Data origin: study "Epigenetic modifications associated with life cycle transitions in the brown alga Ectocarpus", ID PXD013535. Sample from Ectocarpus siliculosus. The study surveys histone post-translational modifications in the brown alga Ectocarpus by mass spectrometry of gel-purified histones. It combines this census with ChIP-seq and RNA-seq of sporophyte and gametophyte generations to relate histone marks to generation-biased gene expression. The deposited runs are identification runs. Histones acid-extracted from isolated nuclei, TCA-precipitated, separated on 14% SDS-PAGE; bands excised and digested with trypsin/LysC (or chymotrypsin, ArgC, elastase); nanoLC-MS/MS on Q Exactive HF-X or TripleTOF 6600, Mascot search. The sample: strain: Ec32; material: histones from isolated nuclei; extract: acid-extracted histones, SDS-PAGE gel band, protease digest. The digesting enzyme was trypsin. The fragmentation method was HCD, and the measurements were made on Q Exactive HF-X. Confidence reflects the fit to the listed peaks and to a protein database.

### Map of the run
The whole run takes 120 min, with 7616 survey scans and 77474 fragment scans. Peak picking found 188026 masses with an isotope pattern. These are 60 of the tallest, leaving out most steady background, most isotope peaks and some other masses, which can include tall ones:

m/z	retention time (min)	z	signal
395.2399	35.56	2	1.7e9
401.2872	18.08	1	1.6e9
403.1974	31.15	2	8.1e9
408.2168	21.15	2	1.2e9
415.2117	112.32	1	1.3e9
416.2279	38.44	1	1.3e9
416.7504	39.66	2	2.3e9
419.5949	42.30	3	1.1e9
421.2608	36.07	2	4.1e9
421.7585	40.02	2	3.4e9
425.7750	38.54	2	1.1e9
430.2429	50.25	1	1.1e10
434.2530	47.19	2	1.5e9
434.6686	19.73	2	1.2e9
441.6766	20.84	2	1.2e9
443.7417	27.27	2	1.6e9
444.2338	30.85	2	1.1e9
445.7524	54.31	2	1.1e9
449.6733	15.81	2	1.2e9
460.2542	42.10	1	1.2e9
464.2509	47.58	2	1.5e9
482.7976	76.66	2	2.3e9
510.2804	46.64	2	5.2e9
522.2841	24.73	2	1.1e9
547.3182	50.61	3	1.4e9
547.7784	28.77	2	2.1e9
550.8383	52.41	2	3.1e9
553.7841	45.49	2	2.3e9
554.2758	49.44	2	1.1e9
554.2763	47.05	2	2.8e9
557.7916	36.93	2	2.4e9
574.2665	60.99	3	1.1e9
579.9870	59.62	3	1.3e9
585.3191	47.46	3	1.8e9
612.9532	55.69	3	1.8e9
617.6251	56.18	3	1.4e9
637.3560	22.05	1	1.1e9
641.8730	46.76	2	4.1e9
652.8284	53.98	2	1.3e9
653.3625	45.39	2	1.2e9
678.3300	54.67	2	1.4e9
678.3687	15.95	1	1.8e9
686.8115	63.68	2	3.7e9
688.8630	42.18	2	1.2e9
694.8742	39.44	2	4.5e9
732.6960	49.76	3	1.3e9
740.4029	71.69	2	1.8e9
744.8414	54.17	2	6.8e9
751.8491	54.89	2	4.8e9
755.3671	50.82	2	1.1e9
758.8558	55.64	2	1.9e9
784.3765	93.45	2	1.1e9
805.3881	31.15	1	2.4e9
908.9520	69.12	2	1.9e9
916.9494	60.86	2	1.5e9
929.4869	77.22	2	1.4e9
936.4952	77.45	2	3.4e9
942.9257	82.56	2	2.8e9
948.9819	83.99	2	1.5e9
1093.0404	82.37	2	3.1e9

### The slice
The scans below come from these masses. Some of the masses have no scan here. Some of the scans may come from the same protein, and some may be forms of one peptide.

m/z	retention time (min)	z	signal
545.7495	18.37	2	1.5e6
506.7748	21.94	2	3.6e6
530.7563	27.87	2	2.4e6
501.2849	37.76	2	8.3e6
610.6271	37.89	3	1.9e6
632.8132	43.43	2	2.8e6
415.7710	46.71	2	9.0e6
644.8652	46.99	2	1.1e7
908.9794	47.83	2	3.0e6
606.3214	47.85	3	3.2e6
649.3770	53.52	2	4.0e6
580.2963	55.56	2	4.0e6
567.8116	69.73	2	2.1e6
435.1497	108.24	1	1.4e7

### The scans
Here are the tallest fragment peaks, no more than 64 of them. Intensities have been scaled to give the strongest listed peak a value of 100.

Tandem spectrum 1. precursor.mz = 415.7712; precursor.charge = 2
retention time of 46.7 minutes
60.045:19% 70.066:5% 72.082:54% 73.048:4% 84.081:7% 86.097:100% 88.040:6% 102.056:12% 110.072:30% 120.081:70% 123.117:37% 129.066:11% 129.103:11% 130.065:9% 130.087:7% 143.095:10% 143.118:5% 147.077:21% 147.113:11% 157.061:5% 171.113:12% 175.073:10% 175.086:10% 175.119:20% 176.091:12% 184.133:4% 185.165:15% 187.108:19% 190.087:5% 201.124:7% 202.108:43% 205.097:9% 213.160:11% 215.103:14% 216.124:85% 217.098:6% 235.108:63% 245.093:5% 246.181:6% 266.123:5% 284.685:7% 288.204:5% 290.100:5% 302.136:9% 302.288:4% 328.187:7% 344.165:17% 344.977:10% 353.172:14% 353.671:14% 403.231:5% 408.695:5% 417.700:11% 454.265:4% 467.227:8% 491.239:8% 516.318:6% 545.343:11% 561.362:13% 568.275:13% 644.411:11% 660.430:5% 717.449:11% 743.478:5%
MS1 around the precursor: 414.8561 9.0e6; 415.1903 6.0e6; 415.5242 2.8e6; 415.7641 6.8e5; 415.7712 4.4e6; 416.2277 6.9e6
Rank 1: LGVTTLVK
Match confidence: 99%
Other contenders: nothing close
From: Senescence domain-containing protein (Esi_0057_0050, D7G4I0)
Explained peaks: 72.082 = V immonium, 84.081 = K-NH3 immonium, 86.097 = L/I immonium, 129.103 = y1-H2O, 130.087 = y1-NH3, 143.118 = a2, 147.113 = y1, 171.113 = b2, 246.181 = y2, 454.265 = b5-H2O, 561.362 = y5, 660.430 = y6, 717.449 = y7
Likely also present: SSDVLVVELRK (3+), giving 175.073 = b2, 290.100 = b3, 545.343 = y4, 644.411 = y5, 743.478 = y6

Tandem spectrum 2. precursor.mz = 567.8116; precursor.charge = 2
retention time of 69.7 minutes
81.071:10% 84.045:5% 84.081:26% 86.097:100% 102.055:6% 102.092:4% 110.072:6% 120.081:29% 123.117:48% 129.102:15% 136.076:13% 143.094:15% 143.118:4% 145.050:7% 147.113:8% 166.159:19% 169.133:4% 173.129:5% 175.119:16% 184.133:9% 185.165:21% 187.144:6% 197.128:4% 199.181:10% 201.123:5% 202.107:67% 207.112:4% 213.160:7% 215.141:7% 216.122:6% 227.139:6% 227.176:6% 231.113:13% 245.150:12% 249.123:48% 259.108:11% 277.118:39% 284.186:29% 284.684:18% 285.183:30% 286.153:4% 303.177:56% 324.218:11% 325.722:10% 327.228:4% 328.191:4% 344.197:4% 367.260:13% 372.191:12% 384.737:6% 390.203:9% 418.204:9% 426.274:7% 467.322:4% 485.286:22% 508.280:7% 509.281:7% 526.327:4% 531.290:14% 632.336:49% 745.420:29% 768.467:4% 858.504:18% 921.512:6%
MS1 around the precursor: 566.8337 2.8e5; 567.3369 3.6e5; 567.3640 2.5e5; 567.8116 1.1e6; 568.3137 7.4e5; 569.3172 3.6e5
Rank 1: EFLLTLDQR
Match confidence: 99%
Other contenders: nothing close
From: Senescence domain-containing protein (Esi_0057_0050, D7G4I0)
Explained peaks: 84.045 = E-H2O immonium, 86.097 = L/I immonium, 102.055 = a1, 120.081 = F immonium, 175.119 = y1, 199.181 = internal-LL-CO, 227.176 = internal-LL, 249.123 = a2, 259.108 = b2-H2O, 277.118 = b2, 286.153 = y2-NH3, 303.177 = y2, 372.191 = b3-H2O, 390.203 = b3, 418.204 = y3, 531.290 = y4, 632.336 = y5, 745.420 = y6, 858.504 = y7

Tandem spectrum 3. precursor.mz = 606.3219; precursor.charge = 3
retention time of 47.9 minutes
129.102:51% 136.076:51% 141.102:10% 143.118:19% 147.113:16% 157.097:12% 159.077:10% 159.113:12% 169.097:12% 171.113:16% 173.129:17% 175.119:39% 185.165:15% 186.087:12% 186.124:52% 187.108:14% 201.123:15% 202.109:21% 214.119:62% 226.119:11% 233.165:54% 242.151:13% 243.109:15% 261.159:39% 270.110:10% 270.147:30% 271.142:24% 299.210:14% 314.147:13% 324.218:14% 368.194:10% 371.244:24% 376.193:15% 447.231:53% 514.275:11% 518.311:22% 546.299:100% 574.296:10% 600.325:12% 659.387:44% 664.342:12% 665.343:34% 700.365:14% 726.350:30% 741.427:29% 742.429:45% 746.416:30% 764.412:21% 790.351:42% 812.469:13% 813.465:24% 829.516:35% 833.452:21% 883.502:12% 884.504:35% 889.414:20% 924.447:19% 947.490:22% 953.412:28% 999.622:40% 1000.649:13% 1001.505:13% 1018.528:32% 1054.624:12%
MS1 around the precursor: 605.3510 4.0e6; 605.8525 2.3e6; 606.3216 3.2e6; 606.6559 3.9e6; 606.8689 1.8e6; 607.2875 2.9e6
Rank 1: VSTVAGNAVANSSIVANSR
Match confidence: 99%
Other contenders: nothing close
From: Senescence domain-containing protein (Esi_0057_0050, D7G4I0)
Explained peaks: 159.113 = a2, 169.097 = b2-H2O, 175.119 = y1, 187.108 = b2, 242.151 = internal-AVA, 243.109 = internal-AGN, 270.147 = b3-H2O, 314.147 = internal-AGNA, 376.193 = y3, 447.231 = y4, 546.299 = y5, 600.325 = parent-H2O 3+, 659.387 = y6, 700.365 = b8, 746.416 = y7, 833.452 = y8, 947.490 = y9, 1001.505 = y10-NH3, 1018.528 = y10
Likely also present: GVGLAAPQVGVNK (2+), giving 147.113 = y1, 157.097 = b2, 214.119 = b3, 741.427 = y7, 812.469 = y8, 883.502 = y9

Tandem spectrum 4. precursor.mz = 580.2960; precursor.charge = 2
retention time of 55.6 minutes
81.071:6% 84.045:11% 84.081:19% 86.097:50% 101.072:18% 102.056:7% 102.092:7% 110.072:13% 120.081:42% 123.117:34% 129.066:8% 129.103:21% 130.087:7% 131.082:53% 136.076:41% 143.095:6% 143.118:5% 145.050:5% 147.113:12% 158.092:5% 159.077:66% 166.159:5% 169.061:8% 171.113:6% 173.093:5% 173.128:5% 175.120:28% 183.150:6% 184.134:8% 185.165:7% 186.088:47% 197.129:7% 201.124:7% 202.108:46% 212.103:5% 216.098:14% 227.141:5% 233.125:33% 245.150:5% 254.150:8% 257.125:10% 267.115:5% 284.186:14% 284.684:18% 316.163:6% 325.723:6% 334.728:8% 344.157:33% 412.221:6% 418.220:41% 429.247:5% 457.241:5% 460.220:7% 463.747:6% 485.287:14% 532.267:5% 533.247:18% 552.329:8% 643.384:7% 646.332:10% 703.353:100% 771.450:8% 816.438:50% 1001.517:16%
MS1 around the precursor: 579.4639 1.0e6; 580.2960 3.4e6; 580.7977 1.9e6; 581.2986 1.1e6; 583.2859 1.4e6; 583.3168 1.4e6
Rank 1: SAGQIGLDGWR
Match confidence: 99%
Other contenders: nothing close
From: Senescence domain-containing protein (Esi_0057_0050, D7G4I0)
Explained peaks: 84.045 = Q-NH3 immonium, 86.097 = L/I immonium, 101.072 = Q immonium, 129.066 = internal-AG, 131.082 = a2, 143.118 = internal-IG-CO, 158.092 = y1-NH3, 159.077 = b2, 171.113 = internal-IG, 175.120 = y1, 186.088 = internal-GQ, 216.098 = b3, 257.125 = internal-AGQ, 316.163 = a4, 344.157 = b4, 418.220 = y3, 429.247 = a5, 457.241 = b5, 463.747 = y8-H2O 2+, 533.247 = y4, 646.332 = y5, 703.353 = y6, 816.438 = y7, 1001.517 = y9

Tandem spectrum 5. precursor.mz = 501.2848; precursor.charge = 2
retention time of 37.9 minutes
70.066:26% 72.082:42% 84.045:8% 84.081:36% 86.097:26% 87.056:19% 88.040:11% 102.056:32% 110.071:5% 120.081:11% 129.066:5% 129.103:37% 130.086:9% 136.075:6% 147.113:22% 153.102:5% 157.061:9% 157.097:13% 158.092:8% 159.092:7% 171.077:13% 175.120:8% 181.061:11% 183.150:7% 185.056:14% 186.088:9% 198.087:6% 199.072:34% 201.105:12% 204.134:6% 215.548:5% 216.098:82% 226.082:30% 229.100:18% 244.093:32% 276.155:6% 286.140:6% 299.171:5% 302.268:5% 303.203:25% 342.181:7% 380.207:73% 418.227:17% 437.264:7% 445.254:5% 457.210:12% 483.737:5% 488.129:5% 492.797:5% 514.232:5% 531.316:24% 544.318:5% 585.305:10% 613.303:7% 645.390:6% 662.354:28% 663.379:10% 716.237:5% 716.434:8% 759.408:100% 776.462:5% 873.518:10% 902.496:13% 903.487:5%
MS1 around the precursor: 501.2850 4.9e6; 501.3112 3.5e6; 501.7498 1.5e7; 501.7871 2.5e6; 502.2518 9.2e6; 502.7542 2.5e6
Rank 1: VGEALNASIK
Match confidence: 99%
Other contenders: nothing close
From: Senescence domain-containing protein (Esi_0057_0050, D7G4I0)
Explained peaks: 72.082 = V immonium, 84.045 = E-H2O immonium, 84.081 = K-NH3 immonium, 86.097 = L/I immonium, 87.056 = N immonium, 102.056 = E immonium, 129.103 = a2, 130.086 = y1-NH3, 147.113 = y1, 157.097 = b2, 286.140 = b3, 645.390 = y6, 716.434 = y7, 902.496 = y9

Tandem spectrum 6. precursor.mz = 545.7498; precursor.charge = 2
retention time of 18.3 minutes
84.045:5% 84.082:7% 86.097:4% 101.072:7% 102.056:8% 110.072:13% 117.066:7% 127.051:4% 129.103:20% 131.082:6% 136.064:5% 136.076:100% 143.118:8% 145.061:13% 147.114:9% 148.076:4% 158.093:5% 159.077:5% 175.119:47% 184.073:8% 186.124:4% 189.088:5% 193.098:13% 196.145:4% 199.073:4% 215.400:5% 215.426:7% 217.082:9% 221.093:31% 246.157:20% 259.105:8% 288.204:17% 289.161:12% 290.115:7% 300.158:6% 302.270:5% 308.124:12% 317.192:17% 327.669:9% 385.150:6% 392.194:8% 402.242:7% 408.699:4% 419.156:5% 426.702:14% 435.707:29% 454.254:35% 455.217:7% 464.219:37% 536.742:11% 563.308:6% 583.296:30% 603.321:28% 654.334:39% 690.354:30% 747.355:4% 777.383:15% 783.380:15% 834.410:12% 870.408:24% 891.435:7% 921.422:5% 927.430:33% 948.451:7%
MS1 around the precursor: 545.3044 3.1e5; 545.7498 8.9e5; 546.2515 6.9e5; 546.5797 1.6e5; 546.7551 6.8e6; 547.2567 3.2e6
Rank 1: YGSEAEHAAR
Match confidence: 99%
Other contenders: nothing close
From: Senescence domain-containing protein (Esi_0057_0050, D7G4I0)
Explained peaks: 84.045 = E-H2O immonium, 102.056 = E immonium, 110.072 = H immonium, 117.066 = internal-GS-CO, 127.051 = internal-GS-H2O, 136.076 = Y immonium, 145.061 = internal-GS, 158.093 = y1-NH3, 175.119 = y1, 189.088 = internal-SE-CO, 193.098 = a2, 199.073 = internal-SE-H2O, 217.082 = internal-SE, 221.093 = b2, 246.157 = y2, 290.115 = b3-H2O, 308.124 = b3, 317.192 = y3, 327.669 = y6 2+, 392.194 = y7 2+, 419.156 = b4-H2O, 426.702 = y8-H2O 2+, 435.707 = y8 2+, 454.254 = y4, 455.217 = y9-H2O 2+, 464.219 = y9 2+, 536.742 = parent-H2O 2+, 583.296 = y5, 654.334 = y6, 783.380 = y7, 870.408 = y8, 927.430 = y9

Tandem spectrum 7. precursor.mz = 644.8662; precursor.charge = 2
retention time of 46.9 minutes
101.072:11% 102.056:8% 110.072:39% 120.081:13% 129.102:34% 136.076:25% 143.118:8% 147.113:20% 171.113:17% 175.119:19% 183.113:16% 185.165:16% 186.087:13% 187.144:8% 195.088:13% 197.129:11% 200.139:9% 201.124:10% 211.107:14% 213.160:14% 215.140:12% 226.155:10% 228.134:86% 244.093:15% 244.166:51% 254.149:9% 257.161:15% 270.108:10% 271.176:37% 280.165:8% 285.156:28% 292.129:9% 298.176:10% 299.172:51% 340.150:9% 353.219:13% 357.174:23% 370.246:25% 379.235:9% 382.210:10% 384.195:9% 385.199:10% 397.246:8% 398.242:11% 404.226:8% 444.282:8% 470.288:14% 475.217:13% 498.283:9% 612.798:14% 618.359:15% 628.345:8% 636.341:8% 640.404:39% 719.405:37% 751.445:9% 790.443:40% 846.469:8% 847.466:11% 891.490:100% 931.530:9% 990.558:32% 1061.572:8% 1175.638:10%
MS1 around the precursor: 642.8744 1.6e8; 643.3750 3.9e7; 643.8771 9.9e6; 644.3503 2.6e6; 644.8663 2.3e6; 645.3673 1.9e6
Rank 1: LGGAVTATTLTGAR
Match confidence: 99%
Other contenders: nothing close
From: Senescence domain-containing protein (Esi_0057_0050, D7G4I0)
Explained peaks: 143.118 = a2, 171.113 = b2, 175.119 = y1, 186.087 = internal-GGA, 200.139 = a3, 228.134 = b3, 271.176 = a4, 285.156 = internal-GGAV, 299.172 = b4, 370.246 = a5, 398.242 = b5, 404.226 = y4, 618.359 = y6, 719.405 = y7, 790.443 = y8, 891.490 = y9, 990.558 = y10, 1175.638 = y13

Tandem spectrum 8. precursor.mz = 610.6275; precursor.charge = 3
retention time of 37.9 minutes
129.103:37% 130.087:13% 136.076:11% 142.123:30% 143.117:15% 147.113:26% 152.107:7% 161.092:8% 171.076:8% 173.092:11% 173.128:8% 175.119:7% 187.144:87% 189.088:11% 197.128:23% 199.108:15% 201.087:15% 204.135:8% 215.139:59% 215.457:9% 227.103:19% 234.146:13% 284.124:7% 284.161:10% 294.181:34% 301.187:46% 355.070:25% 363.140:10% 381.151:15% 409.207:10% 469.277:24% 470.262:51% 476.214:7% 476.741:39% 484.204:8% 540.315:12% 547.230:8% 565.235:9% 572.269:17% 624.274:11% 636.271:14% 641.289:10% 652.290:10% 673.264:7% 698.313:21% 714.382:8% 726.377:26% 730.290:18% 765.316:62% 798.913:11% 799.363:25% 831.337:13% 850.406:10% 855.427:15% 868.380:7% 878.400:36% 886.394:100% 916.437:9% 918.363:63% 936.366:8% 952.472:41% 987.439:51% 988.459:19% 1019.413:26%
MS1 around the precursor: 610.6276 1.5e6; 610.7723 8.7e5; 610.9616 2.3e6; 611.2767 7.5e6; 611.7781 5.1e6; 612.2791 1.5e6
Rank 1: HDQPSAELPEGEAPAPGK
Match confidence: 99%
Other contenders: nothing close
From: Similar to AHNAK nucleoprotein (Esi_0000_0320, D8LB94)
Explained peaks: 129.103 = y1-H2O, 130.087 = y1-NH3, 147.113 = y1, 204.135 = y2, 284.124 = internal-PEG, 284.161 = y3-NH3, 301.187 = y3, 363.140 = b3-H2O, 381.151 = b3, 469.277 = y5, 476.741 = y10 2+, 484.204 = internal-PEGEA, 540.315 = y6, 547.230 = b5-H2O, 565.235 = b5, 636.271 = b6, 726.377 = y8, 765.316 = b7, 850.406 = a8, 855.427 = y9, 878.400 = b8, 952.472 = y10

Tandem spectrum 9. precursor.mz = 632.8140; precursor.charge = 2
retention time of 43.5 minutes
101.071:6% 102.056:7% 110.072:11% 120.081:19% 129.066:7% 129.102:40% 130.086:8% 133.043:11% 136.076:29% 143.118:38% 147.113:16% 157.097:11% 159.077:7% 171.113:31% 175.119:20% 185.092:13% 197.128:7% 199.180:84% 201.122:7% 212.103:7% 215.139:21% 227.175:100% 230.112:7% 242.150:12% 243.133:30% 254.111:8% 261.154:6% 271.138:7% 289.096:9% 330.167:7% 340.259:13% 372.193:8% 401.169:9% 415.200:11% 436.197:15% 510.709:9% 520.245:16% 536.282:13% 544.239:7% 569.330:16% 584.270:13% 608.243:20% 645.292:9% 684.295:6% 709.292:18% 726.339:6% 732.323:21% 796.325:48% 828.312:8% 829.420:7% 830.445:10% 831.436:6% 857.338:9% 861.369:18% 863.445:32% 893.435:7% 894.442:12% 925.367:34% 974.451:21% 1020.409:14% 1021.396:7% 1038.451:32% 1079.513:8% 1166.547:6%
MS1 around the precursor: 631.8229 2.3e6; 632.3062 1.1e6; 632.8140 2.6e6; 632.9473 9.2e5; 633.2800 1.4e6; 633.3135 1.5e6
Rank 1: LLLESTGDGM(ox)GR
Match confidence: 99%
Other contenders: nothing close
From: Senescence domain-containing protein (Esi_0057_0050, D7G4I0)
Explained peaks: 102.056 = E immonium, 175.119 = y1, 199.180 = a2, 227.175 = b2, 330.167 = internal-LES, 340.259 = b3, 436.197 = y4, 608.243 = y6, 645.292 = y7-CH4SO, 709.292 = y7, 732.323 = y8-CH4SO, 796.325 = y8, 861.369 = y9-CH4SO, 925.367 = y9, 974.451 = y10-CH4SO, 1038.451 = y10

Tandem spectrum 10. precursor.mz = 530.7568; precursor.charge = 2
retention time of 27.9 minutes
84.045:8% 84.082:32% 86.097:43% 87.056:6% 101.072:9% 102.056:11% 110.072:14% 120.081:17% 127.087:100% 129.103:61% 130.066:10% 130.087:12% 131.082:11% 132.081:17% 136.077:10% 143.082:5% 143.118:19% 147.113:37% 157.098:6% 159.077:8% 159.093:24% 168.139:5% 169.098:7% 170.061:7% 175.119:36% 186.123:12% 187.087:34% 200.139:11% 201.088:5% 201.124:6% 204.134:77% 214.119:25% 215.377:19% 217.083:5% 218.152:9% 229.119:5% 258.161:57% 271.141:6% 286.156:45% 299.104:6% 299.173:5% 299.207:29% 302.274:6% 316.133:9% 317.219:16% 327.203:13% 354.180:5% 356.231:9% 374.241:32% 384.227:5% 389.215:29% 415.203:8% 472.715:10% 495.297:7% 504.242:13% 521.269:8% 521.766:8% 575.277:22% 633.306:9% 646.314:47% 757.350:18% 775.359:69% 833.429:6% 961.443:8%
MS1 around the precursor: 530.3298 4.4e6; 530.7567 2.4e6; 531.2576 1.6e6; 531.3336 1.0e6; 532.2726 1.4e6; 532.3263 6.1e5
Rank 1: VWEAADGQGK
Match confidence: 99%
Other contenders: nothing close
From: Senescence domain-containing protein (Esi_0057_0050, D7G4I0)
Explained peaks: 84.045 = E-H2O immonium, 84.082 = K-NH3 immonium, 101.072 = Q immonium, 102.056 = E immonium, 129.103 = y1-H2O, 130.087 = y1-NH3, 147.113 = y1, 159.093 = W immonium, 186.123 = y2-H2O, 204.134 = y2, 258.161 = a2, 286.156 = b2, 389.215 = y4, 415.203 = b3, 472.715 = y9-NH3 2+, 504.242 = y5, 575.277 = y6, 646.314 = y7, 757.350 = y8-H2O, 775.359 = y8, 961.443 = y9

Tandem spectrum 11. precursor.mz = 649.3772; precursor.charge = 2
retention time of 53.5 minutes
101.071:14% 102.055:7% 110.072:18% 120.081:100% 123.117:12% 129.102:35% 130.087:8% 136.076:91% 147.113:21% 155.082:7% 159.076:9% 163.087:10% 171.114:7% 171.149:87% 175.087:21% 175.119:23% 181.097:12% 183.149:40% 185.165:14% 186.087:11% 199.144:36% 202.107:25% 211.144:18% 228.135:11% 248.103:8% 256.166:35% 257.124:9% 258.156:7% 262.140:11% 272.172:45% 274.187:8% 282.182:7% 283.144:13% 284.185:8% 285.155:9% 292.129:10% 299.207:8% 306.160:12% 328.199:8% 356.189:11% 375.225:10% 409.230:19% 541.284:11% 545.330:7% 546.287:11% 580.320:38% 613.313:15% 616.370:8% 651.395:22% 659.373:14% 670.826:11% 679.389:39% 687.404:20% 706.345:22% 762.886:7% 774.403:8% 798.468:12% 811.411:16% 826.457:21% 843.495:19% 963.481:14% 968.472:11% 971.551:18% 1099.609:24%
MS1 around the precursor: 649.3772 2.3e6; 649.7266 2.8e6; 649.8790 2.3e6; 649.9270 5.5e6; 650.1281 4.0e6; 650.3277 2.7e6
Rank 1: VVGAGAGVAAAVIDK
Match confidence: 99%
Other contenders: nothing close
From: Senescence domain-containing protein (Esi_0057_0050, D7G4I0)
Explained peaks: 129.102 = y1-H2O, 130.087 = y1-NH3, 147.113 = y1, 171.149 = a2, 186.087 = internal-GAG, 199.144 = b2, 228.135 = internal-VGA, 256.166 = b3, 257.124 = internal-GAGA, 262.140 = y2, 285.155 = internal-VGAG, 375.225 = y3, 545.330 = y5, 616.370 = y6, 687.404 = y7, 843.495 = y9, 971.551 = y11, 1099.609 = y13

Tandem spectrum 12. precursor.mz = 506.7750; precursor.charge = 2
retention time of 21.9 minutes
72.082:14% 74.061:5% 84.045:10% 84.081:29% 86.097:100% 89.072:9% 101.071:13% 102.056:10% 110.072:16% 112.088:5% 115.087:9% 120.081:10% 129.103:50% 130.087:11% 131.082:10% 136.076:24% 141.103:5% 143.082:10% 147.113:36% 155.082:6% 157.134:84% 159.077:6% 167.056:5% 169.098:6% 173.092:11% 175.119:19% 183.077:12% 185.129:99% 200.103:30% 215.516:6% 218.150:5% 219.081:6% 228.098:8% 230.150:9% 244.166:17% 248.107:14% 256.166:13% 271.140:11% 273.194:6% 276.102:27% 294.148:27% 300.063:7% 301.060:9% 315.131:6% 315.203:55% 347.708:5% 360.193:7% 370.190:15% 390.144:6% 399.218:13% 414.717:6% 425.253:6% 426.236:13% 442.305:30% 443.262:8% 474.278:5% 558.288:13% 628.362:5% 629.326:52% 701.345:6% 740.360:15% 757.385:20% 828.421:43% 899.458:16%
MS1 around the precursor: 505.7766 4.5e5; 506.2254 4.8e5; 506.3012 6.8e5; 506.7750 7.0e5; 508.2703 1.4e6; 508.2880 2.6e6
Rank 1: LAAQADQPAK
Match confidence: 99%
Other contenders: nothing close
From: Senescence domain-containing protein (Esi_0057_0050, D7G4I0)
Explained peaks: 84.045 = Q-NH3 immonium, 84.081 = K-NH3 immonium, 86.097 = L/I immonium, 101.071 = Q immonium, 115.087 = internal-AA-CO, 129.103 = y1-H2O, 130.087 = y1-NH3, 141.103 = internal-PA-CO, 143.082 = internal-AA, 147.113 = y1, 157.134 = a2, 169.098 = internal-PA, 185.129 = b2, 200.103 = internal-AQ, 218.150 = y2, 256.166 = b3, 271.140 = internal-AAQ, 315.131 = internal-QAD, 315.203 = y3, 370.190 = y7-H2O 2+, 414.717 = y8 2+, 425.253 = y4-H2O, 426.236 = y4-NH3, 443.262 = y4, 558.288 = y5, 629.326 = y6, 740.360 = y7-NH3, 757.385 = y7, 828.421 = y8, 899.458 = y9

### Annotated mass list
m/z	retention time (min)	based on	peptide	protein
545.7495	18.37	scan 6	YGSEAEHAAR	Senescence domain-containing protein (D7G4I0)
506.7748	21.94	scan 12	LAAQADQPAK	Senescence domain-containing protein (D7G4I0)
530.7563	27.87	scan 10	VWEAADGQGK	Senescence domain-containing protein (D7G4I0)
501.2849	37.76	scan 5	VGEALNASIK	Senescence domain-containing protein (D7G4I0)
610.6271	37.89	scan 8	HDQPSAELPEGEAPAPGK	Similar to AHNAK nucleoprotein (D8LB94)
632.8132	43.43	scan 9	LLLESTGDGM(ox)GR	Senescence domain-containing protein (D7G4I0)
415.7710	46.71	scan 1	LGVTTLVK	Senescence domain-containing protein (D7G4I0)
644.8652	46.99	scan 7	LGGAVTATTLTGAR	Senescence domain-containing protein (D7G4I0)
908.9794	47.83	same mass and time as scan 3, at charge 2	VSTVAGNAVANSSIVANSR	Senescence domain-containing protein (D7G4I0)
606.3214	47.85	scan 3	VSTVAGNAVANSSIVANSR	Senescence domain-containing protein (D7G4I0)
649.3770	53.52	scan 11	VVGAGAGVAAAVIDK	Senescence domain-containing protein (D7G4I0)
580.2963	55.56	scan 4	SAGQIGLDGWR	Senescence domain-containing protein (D7G4I0)
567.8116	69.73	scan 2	EFLLTLDQR	Senescence domain-containing protein (D7G4I0)
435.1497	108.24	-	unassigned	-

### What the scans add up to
- Scans 1, 2, 3, 4, 5, 6, 7, 9, 10, 11 and 12: 11 peptides of Senescence domain-containing protein (Esi_0057_0050, D7G4I0). These scans cover residues 101-109, 165-174, 181-190, 194-207, 209-242, 267-288, 294-314 and 322-329 of its 363 residues.